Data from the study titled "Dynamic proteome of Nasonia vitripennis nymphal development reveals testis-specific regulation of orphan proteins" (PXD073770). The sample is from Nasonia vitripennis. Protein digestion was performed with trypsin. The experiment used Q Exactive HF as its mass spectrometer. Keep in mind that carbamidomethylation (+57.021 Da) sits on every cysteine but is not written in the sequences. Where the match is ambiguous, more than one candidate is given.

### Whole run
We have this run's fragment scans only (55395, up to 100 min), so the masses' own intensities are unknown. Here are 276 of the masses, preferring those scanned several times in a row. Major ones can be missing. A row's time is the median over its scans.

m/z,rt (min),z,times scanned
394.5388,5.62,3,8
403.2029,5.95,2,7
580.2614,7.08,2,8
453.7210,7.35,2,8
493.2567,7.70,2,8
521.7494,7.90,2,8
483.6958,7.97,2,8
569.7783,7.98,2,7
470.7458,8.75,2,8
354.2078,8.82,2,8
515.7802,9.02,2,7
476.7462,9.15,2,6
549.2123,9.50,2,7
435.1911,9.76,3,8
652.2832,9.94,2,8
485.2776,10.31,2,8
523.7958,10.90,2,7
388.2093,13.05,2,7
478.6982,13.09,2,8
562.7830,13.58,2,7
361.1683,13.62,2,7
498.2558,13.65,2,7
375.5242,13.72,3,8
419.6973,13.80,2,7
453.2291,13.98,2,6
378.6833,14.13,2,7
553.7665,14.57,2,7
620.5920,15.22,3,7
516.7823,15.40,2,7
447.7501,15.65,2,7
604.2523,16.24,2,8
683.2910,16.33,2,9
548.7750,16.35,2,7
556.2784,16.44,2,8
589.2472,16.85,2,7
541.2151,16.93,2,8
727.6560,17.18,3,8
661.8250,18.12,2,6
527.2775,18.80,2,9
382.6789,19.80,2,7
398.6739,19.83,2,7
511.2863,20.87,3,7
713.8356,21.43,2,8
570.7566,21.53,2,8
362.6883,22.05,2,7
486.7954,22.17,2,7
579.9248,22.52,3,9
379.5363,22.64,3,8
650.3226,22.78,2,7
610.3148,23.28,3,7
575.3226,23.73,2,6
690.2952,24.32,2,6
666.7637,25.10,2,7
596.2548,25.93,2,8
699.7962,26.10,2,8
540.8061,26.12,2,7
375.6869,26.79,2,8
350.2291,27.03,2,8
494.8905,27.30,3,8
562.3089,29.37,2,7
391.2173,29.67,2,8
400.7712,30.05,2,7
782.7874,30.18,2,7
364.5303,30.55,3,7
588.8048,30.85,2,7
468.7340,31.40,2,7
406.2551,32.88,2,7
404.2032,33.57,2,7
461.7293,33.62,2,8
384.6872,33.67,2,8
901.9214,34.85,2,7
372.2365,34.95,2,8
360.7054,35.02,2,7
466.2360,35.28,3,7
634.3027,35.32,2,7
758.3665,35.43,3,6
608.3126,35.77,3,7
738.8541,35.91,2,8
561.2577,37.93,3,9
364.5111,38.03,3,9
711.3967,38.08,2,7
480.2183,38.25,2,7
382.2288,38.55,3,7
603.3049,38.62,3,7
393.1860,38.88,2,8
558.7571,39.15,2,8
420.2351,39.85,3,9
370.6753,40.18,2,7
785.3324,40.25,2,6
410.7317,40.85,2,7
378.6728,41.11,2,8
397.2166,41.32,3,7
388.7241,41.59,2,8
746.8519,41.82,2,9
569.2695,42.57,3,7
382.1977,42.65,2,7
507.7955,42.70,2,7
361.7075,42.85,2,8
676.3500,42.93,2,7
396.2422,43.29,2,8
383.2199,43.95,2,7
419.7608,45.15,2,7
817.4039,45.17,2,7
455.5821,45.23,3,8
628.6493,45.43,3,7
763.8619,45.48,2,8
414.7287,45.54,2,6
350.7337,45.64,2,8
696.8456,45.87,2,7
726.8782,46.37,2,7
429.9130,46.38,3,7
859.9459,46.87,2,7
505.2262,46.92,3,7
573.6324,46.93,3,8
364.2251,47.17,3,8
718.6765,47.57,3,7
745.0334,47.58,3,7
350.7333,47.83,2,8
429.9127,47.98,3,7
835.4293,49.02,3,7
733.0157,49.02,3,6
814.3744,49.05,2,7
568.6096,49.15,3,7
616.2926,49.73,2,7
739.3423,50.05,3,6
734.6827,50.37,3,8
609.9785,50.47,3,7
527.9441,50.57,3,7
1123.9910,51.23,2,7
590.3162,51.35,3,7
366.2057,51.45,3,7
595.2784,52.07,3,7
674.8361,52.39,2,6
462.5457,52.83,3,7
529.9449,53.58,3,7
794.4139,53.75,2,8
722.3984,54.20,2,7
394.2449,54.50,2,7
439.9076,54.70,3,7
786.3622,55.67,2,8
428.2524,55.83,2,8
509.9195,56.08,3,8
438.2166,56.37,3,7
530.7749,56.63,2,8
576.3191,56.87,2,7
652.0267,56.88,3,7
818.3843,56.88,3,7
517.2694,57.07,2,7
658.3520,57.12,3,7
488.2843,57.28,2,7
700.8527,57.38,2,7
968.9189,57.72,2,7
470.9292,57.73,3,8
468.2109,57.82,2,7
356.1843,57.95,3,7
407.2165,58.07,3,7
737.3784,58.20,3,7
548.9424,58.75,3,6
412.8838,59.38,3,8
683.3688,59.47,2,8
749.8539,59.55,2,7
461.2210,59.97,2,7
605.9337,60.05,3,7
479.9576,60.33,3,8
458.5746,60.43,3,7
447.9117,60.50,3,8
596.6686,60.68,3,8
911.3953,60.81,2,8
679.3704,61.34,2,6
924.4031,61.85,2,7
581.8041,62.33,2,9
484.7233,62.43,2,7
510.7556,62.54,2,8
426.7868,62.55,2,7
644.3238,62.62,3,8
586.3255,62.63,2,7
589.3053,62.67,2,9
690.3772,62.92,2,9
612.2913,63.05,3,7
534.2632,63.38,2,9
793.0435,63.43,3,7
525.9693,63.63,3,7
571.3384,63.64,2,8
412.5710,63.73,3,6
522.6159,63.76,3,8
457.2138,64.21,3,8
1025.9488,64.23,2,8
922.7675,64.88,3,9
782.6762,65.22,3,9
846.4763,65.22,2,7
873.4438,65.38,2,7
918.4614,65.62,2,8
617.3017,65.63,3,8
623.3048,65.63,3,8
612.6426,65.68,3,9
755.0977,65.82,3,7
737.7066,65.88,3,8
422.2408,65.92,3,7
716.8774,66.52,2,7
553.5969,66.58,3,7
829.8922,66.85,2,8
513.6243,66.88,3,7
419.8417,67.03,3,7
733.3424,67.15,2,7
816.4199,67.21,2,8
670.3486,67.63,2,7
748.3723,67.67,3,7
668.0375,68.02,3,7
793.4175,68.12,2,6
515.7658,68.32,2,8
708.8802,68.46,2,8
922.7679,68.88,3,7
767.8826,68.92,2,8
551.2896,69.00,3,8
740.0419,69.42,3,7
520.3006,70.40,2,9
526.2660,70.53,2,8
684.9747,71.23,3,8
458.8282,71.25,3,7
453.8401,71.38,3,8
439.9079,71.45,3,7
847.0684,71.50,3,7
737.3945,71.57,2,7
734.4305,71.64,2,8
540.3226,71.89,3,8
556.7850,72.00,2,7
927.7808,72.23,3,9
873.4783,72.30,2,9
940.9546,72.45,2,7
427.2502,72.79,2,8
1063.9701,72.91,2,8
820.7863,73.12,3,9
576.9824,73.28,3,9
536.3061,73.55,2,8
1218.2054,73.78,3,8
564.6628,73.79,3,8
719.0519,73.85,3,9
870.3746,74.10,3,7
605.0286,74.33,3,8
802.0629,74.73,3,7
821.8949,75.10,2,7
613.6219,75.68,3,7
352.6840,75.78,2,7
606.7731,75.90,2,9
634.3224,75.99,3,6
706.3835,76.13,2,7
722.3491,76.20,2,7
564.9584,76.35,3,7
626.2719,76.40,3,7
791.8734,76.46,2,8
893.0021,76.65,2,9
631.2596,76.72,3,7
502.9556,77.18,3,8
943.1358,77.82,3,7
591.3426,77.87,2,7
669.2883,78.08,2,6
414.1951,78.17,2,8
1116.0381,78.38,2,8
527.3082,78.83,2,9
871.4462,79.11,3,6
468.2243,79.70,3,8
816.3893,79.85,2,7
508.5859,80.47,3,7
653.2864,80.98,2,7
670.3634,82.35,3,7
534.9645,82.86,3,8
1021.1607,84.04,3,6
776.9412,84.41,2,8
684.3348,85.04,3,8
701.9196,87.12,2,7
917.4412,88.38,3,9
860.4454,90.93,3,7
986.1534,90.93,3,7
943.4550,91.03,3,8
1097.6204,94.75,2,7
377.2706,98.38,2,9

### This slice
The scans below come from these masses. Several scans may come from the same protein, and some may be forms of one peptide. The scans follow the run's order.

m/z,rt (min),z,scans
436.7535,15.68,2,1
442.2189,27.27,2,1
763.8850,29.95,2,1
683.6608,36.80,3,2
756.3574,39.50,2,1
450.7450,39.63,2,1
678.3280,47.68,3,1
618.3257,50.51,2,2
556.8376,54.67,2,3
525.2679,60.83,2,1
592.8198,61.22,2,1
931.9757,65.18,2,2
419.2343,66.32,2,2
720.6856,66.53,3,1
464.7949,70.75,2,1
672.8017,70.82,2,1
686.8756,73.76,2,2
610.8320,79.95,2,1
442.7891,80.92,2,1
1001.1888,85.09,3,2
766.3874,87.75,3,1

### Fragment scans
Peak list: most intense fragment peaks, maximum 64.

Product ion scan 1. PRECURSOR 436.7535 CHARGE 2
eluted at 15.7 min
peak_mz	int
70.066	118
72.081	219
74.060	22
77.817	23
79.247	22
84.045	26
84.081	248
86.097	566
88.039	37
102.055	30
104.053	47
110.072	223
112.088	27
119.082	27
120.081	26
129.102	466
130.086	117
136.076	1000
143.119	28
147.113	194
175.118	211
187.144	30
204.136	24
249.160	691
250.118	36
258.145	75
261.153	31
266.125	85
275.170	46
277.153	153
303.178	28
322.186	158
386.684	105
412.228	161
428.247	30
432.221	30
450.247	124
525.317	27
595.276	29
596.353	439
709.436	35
Candidate: YIALHQK
How sure: 99%
Close rivals: n/a
Source protein: Aminopeptidase (A0A7M7TCR3)
Interpreted peaks:
84.045: Q-NH3 immonium
84.081: K-NH3 immonium
86.097: L/I immonium
110.072: H immonium
129.102: y1-H2O
130.086: y1-NH3
136.076: Y immonium
147.113: y1
249.160: a2
258.145: y2-NH3
266.125: internal HQ
275.170: y2
277.153: b2
322.186: internal ALH
412.228: y3
428.247: prec-NH3²⁺
450.247: internal ALHQ
525.317: y4
596.353: y5
709.436: y6

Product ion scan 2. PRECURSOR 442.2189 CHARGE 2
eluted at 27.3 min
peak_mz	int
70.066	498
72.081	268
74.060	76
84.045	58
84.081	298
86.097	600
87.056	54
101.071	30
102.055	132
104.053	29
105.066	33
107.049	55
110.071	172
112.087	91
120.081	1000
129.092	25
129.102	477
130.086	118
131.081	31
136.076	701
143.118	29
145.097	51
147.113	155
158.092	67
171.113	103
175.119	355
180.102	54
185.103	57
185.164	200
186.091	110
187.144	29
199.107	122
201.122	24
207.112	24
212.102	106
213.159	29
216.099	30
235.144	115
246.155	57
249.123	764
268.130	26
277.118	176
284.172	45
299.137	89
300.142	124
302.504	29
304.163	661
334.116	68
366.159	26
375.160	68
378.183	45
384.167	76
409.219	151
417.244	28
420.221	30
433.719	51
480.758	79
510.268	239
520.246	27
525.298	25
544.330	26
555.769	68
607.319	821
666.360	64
Candidate: FEPTYAR
How sure: 99%
Close rivals: n/a
Source protein: Aminopeptidase (A0A7M7TCR3)
Interpreted peaks:
70.066: P immonium
74.060: T immonium
84.045: E-H2O immonium
102.055: E immonium
112.087: R-NH3 immonium
120.081: F immonium
136.076: Y immonium
158.092: y1-NH3
171.113: internal PT-CO
175.119: y1
199.107: internal PT
246.155: y2
249.123: a2
277.118: b2
304.163: y5²⁺
409.219: y3
510.268: y4
607.319: y5

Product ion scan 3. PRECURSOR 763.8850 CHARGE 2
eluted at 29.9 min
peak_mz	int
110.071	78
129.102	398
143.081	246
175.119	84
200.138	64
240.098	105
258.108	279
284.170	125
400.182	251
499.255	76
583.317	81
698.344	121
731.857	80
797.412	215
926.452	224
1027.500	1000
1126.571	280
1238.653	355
Candidate: AAEQVTEVDEGLHK as its M+1 isotope
How sure: 99%
Close rivals: n/a
Source protein: Charged multivesicular body protein 7 (A0A7M7QJP0)
Interpreted peaks:
110.071: H immonium
129.102: y1-H2O
143.081: b2
240.098: internal EQ-H2O
258.108: internal EQ
284.170: y2
400.182: b4
583.317: y5
698.344: y6
797.412: y7
926.452: y8
1027.500: y9
1126.571: y10

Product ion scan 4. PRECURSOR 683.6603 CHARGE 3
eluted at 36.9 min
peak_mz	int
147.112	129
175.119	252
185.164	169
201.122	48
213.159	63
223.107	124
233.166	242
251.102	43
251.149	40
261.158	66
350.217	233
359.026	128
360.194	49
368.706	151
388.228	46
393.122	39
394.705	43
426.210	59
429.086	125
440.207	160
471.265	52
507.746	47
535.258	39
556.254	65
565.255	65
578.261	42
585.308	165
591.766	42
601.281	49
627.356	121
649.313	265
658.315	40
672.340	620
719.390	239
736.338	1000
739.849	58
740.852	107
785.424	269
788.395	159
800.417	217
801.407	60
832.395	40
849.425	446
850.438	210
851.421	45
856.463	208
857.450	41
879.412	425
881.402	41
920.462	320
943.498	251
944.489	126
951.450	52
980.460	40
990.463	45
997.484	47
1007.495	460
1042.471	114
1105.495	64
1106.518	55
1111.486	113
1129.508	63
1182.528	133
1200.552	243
Candidate: LVHPTGNCYSALSNM[+15.9949]NVR
How sure: 99%
Close rivals: n/a
Source protein: Aminopeptidase (A0A7M7TCR3)
Interpreted peaks:
175.119: y1
185.164: a2
201.122: internal LS
213.159: b2
223.107: internal YS-CO
251.102: internal YS
350.217: b3
360.194: b7²⁺
388.228: y3
440.207: b8²⁺
471.265: y4-CH4SO
535.258: y4
556.254: b10-H2O²⁺
565.255: b10²⁺
585.308: y5-CH4SO
591.766: b11-H2O²⁺
649.313: y5
672.340: y6-CH4SO
719.390: b7
736.338: y6
785.424: y7-CH4SO
832.395: y7-NH3
849.425: y7
851.421: a8
856.463: y8-CH4SO
879.412: b8
920.462: y8
943.498: y9-CH4SO
990.463: y9-NH3
1007.495: y9
1042.471: b9
1111.486: b10-H2O
1129.508: b10
1182.528: b11-H2O
1200.552: b11

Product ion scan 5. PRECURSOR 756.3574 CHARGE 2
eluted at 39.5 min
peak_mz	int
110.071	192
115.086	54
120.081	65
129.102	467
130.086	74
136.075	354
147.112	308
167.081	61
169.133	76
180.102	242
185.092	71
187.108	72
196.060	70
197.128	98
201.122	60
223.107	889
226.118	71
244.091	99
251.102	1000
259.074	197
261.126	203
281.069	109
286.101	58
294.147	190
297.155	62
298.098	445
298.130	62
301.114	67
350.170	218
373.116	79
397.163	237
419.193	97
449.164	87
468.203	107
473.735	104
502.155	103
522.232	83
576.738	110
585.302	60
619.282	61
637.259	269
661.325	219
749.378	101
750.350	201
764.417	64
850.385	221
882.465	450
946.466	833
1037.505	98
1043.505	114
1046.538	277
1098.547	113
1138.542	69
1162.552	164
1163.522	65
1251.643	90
Candidate: SYVSEPVIDNNM[+15.9949]K
How sure: 99%
Close rivals: n/a
Source protein: Charged multivesicular body protein 7 (A0A7M7QJP0)
Interpreted peaks:
129.102: y1-H2O
130.086: y1-NH3
136.075: Y immonium
147.112: y1
169.133: internal PV-CO
187.108: internal VS
197.128: internal PV
223.107: a2
251.102: b2
294.147: y2
350.170: b3
419.193: b4-H2O
473.735: y8²⁺
522.232: y4
637.259: y5
750.350: y6
882.465: y8-CH4SO
946.466: y8

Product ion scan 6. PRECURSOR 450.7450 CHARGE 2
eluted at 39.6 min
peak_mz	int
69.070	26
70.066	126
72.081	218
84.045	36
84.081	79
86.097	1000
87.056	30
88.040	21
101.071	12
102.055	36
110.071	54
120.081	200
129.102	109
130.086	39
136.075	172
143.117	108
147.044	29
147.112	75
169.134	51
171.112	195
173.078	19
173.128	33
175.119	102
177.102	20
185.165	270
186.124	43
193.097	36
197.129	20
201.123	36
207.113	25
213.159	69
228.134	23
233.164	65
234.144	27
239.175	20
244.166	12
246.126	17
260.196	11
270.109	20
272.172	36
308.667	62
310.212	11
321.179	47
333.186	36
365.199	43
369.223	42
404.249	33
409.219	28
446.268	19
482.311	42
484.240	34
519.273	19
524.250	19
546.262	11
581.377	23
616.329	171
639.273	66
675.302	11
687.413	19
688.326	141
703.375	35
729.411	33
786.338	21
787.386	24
Candidate: IVGFYSSK
How sure: 99%
Close rivals: n/a
Source protein: Aminopeptidase (A0A7M7TCR3)
Interpreted peaks:
72.081: V immonium
84.081: K-NH3 immonium
86.097: L/I immonium
120.081: F immonium
129.102: y1-H2O
130.086: y1-NH3
136.075: Y immonium
147.112: y1
185.165: a2
213.159: b2
234.144: y2
321.179: y3
484.240: y4
688.326: y6
787.386: y7
Probably mixed in: VALPDGSIK, charge 2, m/z 450.26; its peaks: b2 171.112, y2 260.196, y4 404.249, y5 519.273, y6 616.329, y7 729.411

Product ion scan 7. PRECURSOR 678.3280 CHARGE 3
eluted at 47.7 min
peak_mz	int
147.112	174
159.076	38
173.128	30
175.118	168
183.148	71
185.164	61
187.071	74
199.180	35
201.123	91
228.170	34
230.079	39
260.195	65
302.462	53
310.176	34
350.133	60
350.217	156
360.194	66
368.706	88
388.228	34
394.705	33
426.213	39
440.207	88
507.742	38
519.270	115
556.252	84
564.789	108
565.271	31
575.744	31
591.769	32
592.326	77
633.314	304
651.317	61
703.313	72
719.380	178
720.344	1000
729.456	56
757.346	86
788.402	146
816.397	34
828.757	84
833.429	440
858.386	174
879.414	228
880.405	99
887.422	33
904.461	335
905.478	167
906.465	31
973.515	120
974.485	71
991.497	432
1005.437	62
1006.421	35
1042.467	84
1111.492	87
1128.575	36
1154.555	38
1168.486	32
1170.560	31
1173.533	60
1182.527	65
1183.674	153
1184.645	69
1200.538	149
Against scan 4, this peptide measures about 16.00 Da lighter. Recurring here: scan 4's b7, b7²⁺, b8, b8²⁺, b9, b11, y1 and y3. Moved by the same mass: scan 4's y4 to 519.270, y5 to 633.314, y6 to 720.344, y7 to 833.429, y8 to 904.461.
Candidate: LVHPTGNCYSALSNMNVR
How sure: 99%
Close rivals: n/a
Source protein: Aminopeptidase (A0A7M7TCR3)
Interpreted peaks:
159.076: internal TG
173.128: internal LS-CO
175.118: y1
185.164: a2
201.123: internal LS
350.217: b3
360.194: b7²⁺
388.228: y3
440.207: b8²⁺
519.270: y4
556.252: b10-H2O²⁺
591.769: b11-H2O²⁺
633.314: y5
703.313: y6-NH3
719.380: b7
720.344: y6
816.397: y7-NH3
833.429: y7
879.414: b8
880.405: b16²⁺
904.461: y8
991.497: y9
1042.467: b9
1111.492: b10-H2O
1154.555: y10
1182.527: b11-H2O
1200.538: b11
Probably mixed in: GEYM[+15.9949]TGDQFYK, charge 2, m/z 677.79; its peaks: y1 147.112, b2 187.071, y2 310.176, b3 350.133, y6 757.346, y8 1005.437, y9 1168.486

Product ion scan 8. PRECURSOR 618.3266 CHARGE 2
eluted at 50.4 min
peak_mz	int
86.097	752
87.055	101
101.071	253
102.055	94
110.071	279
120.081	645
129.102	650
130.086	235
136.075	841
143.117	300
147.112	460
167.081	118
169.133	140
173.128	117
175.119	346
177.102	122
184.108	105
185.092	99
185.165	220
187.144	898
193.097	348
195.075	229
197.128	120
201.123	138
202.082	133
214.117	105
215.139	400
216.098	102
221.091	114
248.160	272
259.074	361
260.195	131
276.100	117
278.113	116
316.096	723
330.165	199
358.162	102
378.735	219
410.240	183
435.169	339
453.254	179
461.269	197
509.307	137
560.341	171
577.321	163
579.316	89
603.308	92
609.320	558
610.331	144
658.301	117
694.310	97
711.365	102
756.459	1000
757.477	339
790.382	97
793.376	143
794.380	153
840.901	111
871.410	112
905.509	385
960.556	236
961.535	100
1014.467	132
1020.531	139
Candidate: QM[+15.9949]GFPVVNVTK
How sure: 99%
Close rivals: n/a
Source protein: Aminopeptidase (A0A7M7TCR3)
Interpreted peaks:
87.055: N immonium
101.071: a1
120.081: F immonium
129.102: y1-H2O
130.086: y1-NH3
147.112: y1
248.160: y2
259.074: b2-NH3
276.100: b2
316.096: b3-NH3
378.735: y7²⁺
410.240: internal PVVN
461.269: y4
509.307: internal PVVNV
560.341: y5
609.320: prec-H2O²⁺
658.301: b6-H2O
756.459: y7
871.410: b8-H2O
960.556: y9

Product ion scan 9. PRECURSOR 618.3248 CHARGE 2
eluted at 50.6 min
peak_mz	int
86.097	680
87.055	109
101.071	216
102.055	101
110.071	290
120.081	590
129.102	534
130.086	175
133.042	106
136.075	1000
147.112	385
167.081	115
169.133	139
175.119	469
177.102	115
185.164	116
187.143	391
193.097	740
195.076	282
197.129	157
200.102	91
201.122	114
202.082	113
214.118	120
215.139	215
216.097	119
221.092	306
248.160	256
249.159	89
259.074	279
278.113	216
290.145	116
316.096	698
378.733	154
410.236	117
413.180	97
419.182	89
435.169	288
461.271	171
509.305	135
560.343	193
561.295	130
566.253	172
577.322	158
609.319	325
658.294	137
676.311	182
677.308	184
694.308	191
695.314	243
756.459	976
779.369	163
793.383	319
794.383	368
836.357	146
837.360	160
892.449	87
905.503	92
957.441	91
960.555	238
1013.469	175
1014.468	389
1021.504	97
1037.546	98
Same precursor as scan 8 and at about the same time. Shared peaks include scan 8's y1, y2, y4, y5, y7, y7²⁺ and y9.
Candidate: QM[+15.9949]GFPVVNVTK
How sure: 99%
Close rivals: n/a
Source protein: Aminopeptidase (A0A7M7TCR3)
Interpreted peaks:
87.055: N immonium
101.071: a1
120.081: F immonium
129.102: y1-H2O
130.086: y1-NH3
147.112: y1
248.160: y2
259.074: b2-NH3
316.096: b3-NH3
378.733: y7²⁺
410.236: internal PVVN
461.271: y4
509.305: internal PVVNV
560.343: y5
609.319: prec-H2O²⁺
658.294: b6-H2O
676.311: b6
756.459: y7
960.555: y9

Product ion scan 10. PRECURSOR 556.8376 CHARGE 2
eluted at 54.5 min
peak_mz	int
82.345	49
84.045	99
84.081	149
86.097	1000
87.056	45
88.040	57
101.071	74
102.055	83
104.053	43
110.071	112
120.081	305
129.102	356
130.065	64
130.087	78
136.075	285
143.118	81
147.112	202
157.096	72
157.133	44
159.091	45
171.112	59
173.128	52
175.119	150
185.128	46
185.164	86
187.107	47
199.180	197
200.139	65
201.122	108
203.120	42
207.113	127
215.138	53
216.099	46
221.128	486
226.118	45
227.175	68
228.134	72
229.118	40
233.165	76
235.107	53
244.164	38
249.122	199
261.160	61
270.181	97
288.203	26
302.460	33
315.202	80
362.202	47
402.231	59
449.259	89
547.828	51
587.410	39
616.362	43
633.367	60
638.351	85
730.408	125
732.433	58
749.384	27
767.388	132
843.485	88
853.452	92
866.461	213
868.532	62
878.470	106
Candidate: GVLLNTLSPAK
How sure: 99%
Close rivals: n/a
Source protein: Alpha-aminoadipic semialdehyde synthase, mitochondrial (A0A515I574)
Interpreted peaks:
84.081: K-NH3 immonium
86.097: L/I immonium
87.056: N immonium
129.102: a2
130.087: y1-NH3
147.112: y1
157.096: b2
200.139: y2-H2O
201.122: y2-NH3
270.181: b3
315.202: y3
402.231: y4
547.828: prec-H2O²⁺
616.362: y6
730.408: y7
843.485: y8
Probably mixed in: TFVEYLNTK, charge 2, m/z 557.79; its peaks: b2 249.122, y3 362.202, y5 638.351, y6 767.388, y7 866.461

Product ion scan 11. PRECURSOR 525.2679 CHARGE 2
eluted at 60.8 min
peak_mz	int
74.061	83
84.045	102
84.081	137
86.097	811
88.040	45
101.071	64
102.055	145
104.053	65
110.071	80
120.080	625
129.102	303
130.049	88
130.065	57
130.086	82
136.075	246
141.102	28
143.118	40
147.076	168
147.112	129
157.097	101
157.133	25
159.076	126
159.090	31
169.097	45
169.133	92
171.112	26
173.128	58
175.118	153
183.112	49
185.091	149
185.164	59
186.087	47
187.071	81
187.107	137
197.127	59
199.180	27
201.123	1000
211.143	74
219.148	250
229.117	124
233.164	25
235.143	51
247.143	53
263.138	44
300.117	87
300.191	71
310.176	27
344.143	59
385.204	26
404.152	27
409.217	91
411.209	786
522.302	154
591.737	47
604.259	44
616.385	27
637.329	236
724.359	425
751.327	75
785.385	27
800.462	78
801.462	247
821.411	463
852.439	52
Candidate: DIPSDISFR
How sure: 99%
Close rivals: n/a
Source protein: Aminopeptidase (A0A7M7TCR3)
Interpreted peaks:
86.097: L/I immonium
88.040: a1
120.080: F immonium
157.097: internal PS-CO
175.118: y1
185.091: internal PS
201.123: a2
211.143: internal IP
229.117: b2
300.117: internal PSD
409.217: y3
411.209: y7²⁺
522.302: y4
637.329: y5
724.359: y6
821.411: y7

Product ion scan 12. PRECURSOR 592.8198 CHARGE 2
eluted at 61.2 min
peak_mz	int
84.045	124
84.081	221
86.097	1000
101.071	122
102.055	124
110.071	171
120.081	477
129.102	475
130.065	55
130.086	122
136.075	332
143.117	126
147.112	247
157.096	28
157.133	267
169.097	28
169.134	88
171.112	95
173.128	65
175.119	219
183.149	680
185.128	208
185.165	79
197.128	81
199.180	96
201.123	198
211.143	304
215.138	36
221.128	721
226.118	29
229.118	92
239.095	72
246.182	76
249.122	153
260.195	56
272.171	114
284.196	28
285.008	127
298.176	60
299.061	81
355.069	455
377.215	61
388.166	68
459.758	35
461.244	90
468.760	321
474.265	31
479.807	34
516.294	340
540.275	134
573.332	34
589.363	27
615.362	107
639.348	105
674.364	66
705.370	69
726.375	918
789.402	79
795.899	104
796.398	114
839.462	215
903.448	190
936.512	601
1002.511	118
Candidate: TFPISVYTTR
How sure: 99%
Close rivals: n/a
Source protein: Aminopeptidase (A0A7M7TCR3)
Interpreted peaks:
86.097: L/I immonium
120.081: F immonium
136.075: Y immonium
173.128: internal IS-CO
175.119: y1
183.149: internal PI-CO
201.123: internal IS
211.143: internal PI
221.128: a2
249.122: b2
298.176: internal PIS
377.215: y3
459.758: y8-H2O²⁺
468.760: y8²⁺
540.275: y4
639.348: y5
726.375: y6
839.462: y7
936.512: y8

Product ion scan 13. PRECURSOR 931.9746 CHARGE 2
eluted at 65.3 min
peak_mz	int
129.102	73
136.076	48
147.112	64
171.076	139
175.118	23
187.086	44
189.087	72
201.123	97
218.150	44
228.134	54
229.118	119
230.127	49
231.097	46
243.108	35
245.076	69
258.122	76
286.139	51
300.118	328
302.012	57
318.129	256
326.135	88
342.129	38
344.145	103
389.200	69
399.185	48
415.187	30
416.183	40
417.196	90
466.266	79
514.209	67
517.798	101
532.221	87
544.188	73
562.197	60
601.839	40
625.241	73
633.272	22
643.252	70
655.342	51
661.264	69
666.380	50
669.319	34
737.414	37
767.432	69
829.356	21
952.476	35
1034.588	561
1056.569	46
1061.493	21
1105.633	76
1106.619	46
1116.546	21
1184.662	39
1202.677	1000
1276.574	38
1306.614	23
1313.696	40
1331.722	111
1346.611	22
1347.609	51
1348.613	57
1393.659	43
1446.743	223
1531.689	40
Candidate: STEVDEPAPGLTTVTFAK
How sure: 99%
Close rivals: n/a
Source protein: Aminopeptidase (A0A7M7TCR3)
Interpreted peaks:
129.102: y1-H2O
147.112: y1
171.076: b2-H2O
189.087: b2
201.123: y2-NH3
218.150: y2
229.118: internal EV
231.097: internal TE
245.076: internal DE
300.118: b3-H2O
318.129: b3
326.135: internal EVD-H2O
342.129: internal DEP
344.145: internal EVD
389.200: a4
399.185: b4-H2O
417.196: b4
466.266: y4
514.209: b5-H2O
517.798: y10²⁺
532.221: b5
601.839: y12²⁺
633.272: a6
643.252: b6-H2O
661.264: b6
666.380: y6
767.432: y7
829.356: b8
1034.588: y10
1105.633: y11
1184.662: y12-H2O
1202.677: y12
1313.696: y13-H2O
1331.722: y13
1446.743: y14

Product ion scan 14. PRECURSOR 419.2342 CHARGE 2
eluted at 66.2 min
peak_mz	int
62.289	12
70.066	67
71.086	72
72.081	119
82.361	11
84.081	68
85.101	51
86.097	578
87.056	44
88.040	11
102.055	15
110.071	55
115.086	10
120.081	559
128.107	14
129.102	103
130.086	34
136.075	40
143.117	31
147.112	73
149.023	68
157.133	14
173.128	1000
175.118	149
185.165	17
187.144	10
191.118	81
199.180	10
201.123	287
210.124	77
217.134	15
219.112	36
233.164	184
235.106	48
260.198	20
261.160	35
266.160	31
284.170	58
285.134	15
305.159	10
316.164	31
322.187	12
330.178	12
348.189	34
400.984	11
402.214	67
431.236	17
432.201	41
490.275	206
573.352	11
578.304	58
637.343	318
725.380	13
Candidate: SLFAPFR
How sure: 30%
Close rivals: n/a
Source protein: Charged multivesicular body protein 7 (A0A7M7QJP0), if the peptide is right
Interpreted peaks:
70.066: P immonium
86.097: L/I immonium
120.081: F immonium
173.128: a2
175.118: y1
191.118: internal FA-CO
201.123: b2
219.112: internal FA
233.164: internal LF-CO
261.160: internal LF
305.159: y2-NH3
316.164: internal FAP
322.187: y2
330.178: b3-H2O
348.189: b3
402.214: y3-NH3
490.275: y4
637.343: y5

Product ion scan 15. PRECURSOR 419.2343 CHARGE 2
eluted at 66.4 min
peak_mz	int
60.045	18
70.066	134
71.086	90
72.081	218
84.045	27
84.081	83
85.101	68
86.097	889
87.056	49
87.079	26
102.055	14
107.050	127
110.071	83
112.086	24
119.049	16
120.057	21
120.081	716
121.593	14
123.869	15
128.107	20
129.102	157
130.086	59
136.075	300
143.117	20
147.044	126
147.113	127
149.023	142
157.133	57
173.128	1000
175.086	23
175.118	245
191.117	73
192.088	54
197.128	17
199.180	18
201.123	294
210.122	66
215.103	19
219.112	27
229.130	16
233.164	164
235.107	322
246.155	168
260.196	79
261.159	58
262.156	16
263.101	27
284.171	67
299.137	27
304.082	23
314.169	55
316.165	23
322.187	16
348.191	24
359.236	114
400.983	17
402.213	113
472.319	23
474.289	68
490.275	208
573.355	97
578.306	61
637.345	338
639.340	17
Candidate: not identified

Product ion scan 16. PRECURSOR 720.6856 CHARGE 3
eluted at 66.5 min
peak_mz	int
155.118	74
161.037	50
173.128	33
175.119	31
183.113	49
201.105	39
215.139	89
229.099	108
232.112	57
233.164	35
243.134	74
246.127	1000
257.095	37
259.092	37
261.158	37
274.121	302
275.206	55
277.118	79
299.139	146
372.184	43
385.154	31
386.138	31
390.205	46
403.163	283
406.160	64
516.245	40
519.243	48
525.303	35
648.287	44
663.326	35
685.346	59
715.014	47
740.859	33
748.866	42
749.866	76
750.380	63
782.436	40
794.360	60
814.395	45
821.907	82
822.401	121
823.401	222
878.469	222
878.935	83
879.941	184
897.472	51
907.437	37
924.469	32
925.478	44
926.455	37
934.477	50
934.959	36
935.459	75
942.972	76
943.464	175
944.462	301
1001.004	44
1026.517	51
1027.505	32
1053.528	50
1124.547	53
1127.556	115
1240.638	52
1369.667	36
Candidate: unidentified
Several fragments fit a peptide of similar m/z: CLELFEELTEDKESYKK, charge 3, m/z 721.02; its peaks: b2 274.121, y2 275.206, b3 403.163, b4 516.245, y4 525.303, y6 782.436, y7 897.472, y8 1026.517, y9 1127.556, y10 1240.638

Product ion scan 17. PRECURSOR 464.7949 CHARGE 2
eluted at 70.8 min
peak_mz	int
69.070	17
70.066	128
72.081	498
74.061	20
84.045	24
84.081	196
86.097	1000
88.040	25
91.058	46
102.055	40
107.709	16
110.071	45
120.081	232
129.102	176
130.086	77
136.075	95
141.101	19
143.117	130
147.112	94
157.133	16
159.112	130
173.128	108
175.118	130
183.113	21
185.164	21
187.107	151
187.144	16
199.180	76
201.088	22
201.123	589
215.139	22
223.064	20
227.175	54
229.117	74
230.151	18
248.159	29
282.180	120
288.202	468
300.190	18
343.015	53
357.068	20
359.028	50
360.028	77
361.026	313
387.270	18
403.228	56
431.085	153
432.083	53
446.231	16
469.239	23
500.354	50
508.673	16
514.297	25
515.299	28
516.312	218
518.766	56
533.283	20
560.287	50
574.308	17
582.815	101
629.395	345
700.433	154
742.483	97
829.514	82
Candidate: VSILLDIR
How sure: 99%
Close rivals: n/a
Source protein: Aminopeptidase (A0A7M7TCR3)
Interpreted peaks:
72.081: V immonium
86.097: L/I immonium
88.040: D immonium
159.112: a2
173.128: internal SI-CO
175.118: y1
183.113: internal SI-H2O
187.107: b2
199.180: internal IL-CO
201.123: internal SI
227.175: internal IL
229.117: internal LD
282.180: b3-H2O
288.202: y2
300.190: b3
403.228: y3
516.312: y4
629.395: y5
742.483: y6
829.514: y7

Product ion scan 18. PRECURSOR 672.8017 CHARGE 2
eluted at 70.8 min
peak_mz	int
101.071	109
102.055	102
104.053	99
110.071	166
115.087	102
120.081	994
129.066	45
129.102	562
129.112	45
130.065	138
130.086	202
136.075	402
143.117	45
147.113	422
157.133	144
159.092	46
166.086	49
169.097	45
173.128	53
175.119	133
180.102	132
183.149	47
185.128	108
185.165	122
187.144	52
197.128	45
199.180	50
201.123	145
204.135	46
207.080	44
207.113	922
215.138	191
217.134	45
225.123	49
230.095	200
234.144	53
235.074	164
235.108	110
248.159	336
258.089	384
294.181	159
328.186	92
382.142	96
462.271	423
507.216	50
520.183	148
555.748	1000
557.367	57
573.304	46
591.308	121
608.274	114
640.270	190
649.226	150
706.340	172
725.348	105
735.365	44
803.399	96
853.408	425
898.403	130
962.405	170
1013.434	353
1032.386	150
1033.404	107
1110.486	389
Candidate: SFPCFDEPAFK
How sure: 99%
Close rivals: n/a
Source protein: Aminopeptidase (A0A7M7TCR3)
Interpreted peaks:
102.055: E immonium
120.081: F immonium
129.102: y1-H2O
130.086: y1-NH3
147.113: y1
169.097: internal PA
207.113: a2
230.095: internal PC-CO
235.108: b2
258.089: internal PC
294.181: y2
462.271: y4
507.216: y8²⁺
520.183: internal PCFD
555.748: y9²⁺
573.304: y5-H2O
591.308: y5
649.226: internal PCFDE
706.340: y6
853.408: y7
1013.434: y8
1033.404: b9-H2O
1110.486: y9

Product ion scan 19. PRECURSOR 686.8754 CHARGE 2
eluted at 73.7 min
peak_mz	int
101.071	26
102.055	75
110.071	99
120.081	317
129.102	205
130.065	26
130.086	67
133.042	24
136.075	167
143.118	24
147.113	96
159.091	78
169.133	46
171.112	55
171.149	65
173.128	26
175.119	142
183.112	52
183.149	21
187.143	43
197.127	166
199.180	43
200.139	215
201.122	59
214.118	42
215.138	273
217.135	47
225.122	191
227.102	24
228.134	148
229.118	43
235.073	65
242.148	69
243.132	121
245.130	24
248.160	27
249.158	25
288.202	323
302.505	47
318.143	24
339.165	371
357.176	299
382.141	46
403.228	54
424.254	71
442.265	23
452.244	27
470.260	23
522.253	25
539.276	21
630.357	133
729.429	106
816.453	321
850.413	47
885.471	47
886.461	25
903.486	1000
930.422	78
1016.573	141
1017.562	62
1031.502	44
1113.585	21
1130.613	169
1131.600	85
Candidate: ELNISSVNLDLR
How sure: 99%
Close rivals: n/a
Source protein: Aminopeptidase (A0A7M7TCR3)
Interpreted peaks:
102.055: a1
173.128: internal IS-CO
175.119: y1
183.112: internal IS-H2O
200.139: internal LN-CO
201.122: internal IS
214.118: internal VN
215.138: a2
225.122: b2-H2O
228.134: internal LN
229.118: internal LD
243.132: b2
288.202: y2
339.165: b3-H2O
357.176: b3
403.228: y3
442.265: a4
452.244: y8²⁺
470.260: b4
539.276: b5-H2O
630.357: y5
729.429: y6
816.453: y7
885.471: y8-H2O
886.461: y8-NH3
903.486: y8
1016.573: y9
1113.585: y10-NH3
1130.613: y10

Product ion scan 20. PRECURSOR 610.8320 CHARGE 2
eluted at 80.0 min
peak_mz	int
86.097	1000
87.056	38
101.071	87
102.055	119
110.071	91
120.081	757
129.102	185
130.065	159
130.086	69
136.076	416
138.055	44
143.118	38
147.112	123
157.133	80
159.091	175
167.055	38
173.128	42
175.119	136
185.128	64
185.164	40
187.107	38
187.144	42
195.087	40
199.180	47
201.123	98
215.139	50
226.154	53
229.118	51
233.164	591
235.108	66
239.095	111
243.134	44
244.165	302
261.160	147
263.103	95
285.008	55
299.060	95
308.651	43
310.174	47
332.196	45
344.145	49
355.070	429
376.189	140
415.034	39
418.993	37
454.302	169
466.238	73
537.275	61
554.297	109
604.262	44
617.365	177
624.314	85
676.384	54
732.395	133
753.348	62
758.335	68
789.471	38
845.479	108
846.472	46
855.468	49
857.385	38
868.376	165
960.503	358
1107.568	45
Candidate: LFDIDYPLPK
How sure: 99%
Close rivals: n/a
Source protein: Aminopeptidase (A0A7M7TCR3)
Interpreted peaks:
86.097: L/I immonium
120.081: F immonium
129.102: y1-H2O
130.086: y1-NH3
136.076: Y immonium
147.112: y1
201.123: internal DI-CO
226.154: y2-H2O
229.118: internal DI
233.164: a2
235.108: internal FD-CO
244.165: y2
261.160: b2
263.103: internal FD
344.145: internal DID
376.189: b3
454.302: y4
617.365: y5
732.395: y6
845.479: y7
960.503: y8
1107.568: y9

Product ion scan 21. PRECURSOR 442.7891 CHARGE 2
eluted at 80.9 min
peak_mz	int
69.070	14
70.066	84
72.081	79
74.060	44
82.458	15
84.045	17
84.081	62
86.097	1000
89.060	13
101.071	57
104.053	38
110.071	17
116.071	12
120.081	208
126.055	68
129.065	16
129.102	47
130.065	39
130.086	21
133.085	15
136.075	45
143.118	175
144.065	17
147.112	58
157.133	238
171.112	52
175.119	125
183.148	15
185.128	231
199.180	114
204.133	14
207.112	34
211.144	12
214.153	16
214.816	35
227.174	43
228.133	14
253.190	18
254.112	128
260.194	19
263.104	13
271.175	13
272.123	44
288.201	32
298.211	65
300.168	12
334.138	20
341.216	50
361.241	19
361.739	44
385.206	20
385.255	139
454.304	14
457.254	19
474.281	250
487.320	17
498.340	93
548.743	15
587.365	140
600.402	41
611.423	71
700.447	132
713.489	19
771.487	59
Candidate: LALIWLR
How sure: 99%
Close rivals: n/a
Source protein: Charged multivesicular body protein 7 (A0A7M7QJP0)
Interpreted peaks:
86.097: L/I immonium
157.133: a2
175.119: y1
185.128: b2
199.180: internal LI-CO
227.174: internal LI
271.175: y2-NH3
288.201: y2
298.211: b3
300.168: internal IW
457.254: y3-NH3
474.281: y3
587.365: y4
700.447: y5
771.487: y6

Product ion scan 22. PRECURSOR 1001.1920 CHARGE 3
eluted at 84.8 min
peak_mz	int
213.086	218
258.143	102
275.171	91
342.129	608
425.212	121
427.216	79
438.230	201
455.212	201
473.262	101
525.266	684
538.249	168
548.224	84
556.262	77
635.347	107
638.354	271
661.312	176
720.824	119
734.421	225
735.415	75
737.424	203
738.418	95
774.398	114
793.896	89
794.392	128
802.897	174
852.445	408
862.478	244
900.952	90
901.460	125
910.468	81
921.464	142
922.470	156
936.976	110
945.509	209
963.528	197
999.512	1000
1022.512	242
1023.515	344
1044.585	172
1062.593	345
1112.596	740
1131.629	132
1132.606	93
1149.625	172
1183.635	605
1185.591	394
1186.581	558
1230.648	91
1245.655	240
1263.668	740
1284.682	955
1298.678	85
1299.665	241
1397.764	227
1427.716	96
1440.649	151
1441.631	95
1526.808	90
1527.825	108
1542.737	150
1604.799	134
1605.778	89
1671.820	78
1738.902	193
Candidate: LSSHPIVQTVSNPDEITAIFDVISYQK
How sure: 99%
Close rivals: n/a
Source protein: Aminopeptidase (A0A7M7TCR3)
Interpreted peaks:
213.086: internal PD
258.143: y2-NH3
275.171: y2
342.129: internal PDE
425.212: b4
438.230: y3
455.212: internal PDEI
473.262: b9-H2O²⁺
525.266: y4
556.262: internal PDEIT
635.347: b6
638.354: y5
734.421: b7
737.424: y6
793.896: b15-H2O²⁺
794.392: b15-NH3²⁺
802.897: b15²⁺
852.445: y7
862.478: b8
900.952: b17-H2O²⁺
901.460: b17-H2O²⁺ iso1
936.976: b18-NH3²⁺
945.509: b9-H2O
963.528: b9
999.512: y8
1044.585: b10-H2O
1062.593: b10
1112.596: y9
1132.606: b11-NH3
1149.625: b11
1183.635: y10
1245.655: b12-H2O
1263.668: b12
1284.682: y11
1397.764: y12
1526.808: y13
1604.799: b15
1738.902: y15

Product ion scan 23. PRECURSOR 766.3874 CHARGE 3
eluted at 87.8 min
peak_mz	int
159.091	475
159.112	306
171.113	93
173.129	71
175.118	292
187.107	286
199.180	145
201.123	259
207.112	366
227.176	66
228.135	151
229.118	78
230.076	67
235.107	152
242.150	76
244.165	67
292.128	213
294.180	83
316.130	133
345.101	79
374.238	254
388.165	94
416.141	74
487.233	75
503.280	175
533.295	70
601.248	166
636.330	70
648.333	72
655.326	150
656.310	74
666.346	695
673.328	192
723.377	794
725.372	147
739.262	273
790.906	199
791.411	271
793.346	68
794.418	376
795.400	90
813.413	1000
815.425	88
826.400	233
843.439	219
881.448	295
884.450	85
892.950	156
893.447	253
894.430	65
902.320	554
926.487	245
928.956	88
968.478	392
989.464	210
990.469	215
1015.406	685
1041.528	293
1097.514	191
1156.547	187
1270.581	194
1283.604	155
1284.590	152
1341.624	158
Candidate: SVVCNLLGLANDDIFYENLK
How sure: 99%
Close rivals: n/a
Source protein: Alpha-aminoadipic semialdehyde synthase, mitochondrial (A0A515I574)
Interpreted peaks:
159.112: a2
187.107: b2
242.150: internal GLA
345.101: internal NDD
374.238: y3
388.165: internal CNL
416.141: internal ANDD
487.233: internal VCNL
503.280: y4
648.333: y5-H2O
655.326: b6-H2O
656.310: b6-NH3
666.346: y5
673.328: b6
795.400: y6-H2O
813.413: y6
826.400: b8-NH3
843.439: b8
926.487: y7
1041.528: y8
1156.547: y9
1270.581: y10
1341.624: y11

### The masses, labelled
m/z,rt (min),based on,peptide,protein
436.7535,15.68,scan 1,YIALHQK,Aminopeptidase (A0A7M7TCR3)
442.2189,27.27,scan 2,FEPTYAR,Aminopeptidase (A0A7M7TCR3)
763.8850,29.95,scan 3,AAEQVTEVDEGLHK as its M+1 isotope,Charged multivesicular body protein 7 (A0A7M7QJP0)
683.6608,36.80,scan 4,LVHPTGNCYSALSNM[+15.9949]NVR,Aminopeptidase (A0A7M7TCR3)
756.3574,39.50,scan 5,SYVSEPVIDNNM[+15.9949]K,Charged multivesicular body protein 7 (A0A7M7QJP0)
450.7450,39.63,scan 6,IVGFYSSK,Aminopeptidase (A0A7M7TCR3)
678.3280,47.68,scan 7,LVHPTGNCYSALSNMNVR,Aminopeptidase (A0A7M7TCR3)
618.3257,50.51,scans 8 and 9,QM[+15.9949]GFPVVNVTK,Aminopeptidase (A0A7M7TCR3)
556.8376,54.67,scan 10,GVLLNTLSPAK,"Alpha-aminoadipic semialdehyde synthase, mitochondrial (A0A515I574)"
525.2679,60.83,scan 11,DIPSDISFR,Aminopeptidase (A0A7M7TCR3)
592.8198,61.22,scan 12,TFPISVYTTR,Aminopeptidase (A0A7M7TCR3)
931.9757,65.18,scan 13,STEVDEPAPGLTTVTFAK,Aminopeptidase (A0A7M7TCR3)
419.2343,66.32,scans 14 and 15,SLFAPFR (only a guess),"Charged multivesicular body protein 7 (A0A7M7QJP0), if the peptide is right"
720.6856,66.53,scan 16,unknown,-
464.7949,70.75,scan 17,VSILLDIR,Aminopeptidase (A0A7M7TCR3)
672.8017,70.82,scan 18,SFPCFDEPAFK,Aminopeptidase (A0A7M7TCR3)
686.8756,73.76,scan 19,ELNISSVNLDLR,Aminopeptidase (A0A7M7TCR3)
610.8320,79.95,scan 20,LFDIDYPLPK,Aminopeptidase (A0A7M7TCR3)
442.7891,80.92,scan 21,LALIWLR,Charged multivesicular body protein 7 (A0A7M7QJP0)
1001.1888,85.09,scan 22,LSSHPIVQTVSNPDEITAIFDVISYQK,Aminopeptidase (A0A7M7TCR3)
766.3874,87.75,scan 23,SVVCNLLGLANDDIFYENLK,"Alpha-aminoadipic semialdehyde synthase, mitochondrial (A0A515I574)"

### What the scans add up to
- Scans 1, 2, 4, 6, 7, 8, 9, 11, 12, 13, 17, 18, 19, 20 and 22: 13 peptides of Aminopeptidase (A0A7M7TCR3). These scans cover residues 73-81, 108-115, 120-138, 187-194, 210-216, 218-228, 235-270, 300-309, 332-341, 451-477 and 539-549 of its 964 residues.
- Scans 3, 5 and 21: 3 peptides of Charged multivesicular body protein 7 (A0A7M7QJP0). These scans cover residues 136-148, 200-206 and 232-245 of its 440 residues. Scan 14 may belong here too.
- Scans 10 and 23: 2 peptides of Alpha-aminoadipic semialdehyde synthase, mitochondrial (A0A515I574). These scans cover residues 693-703 and 799-818 of its 962 residues.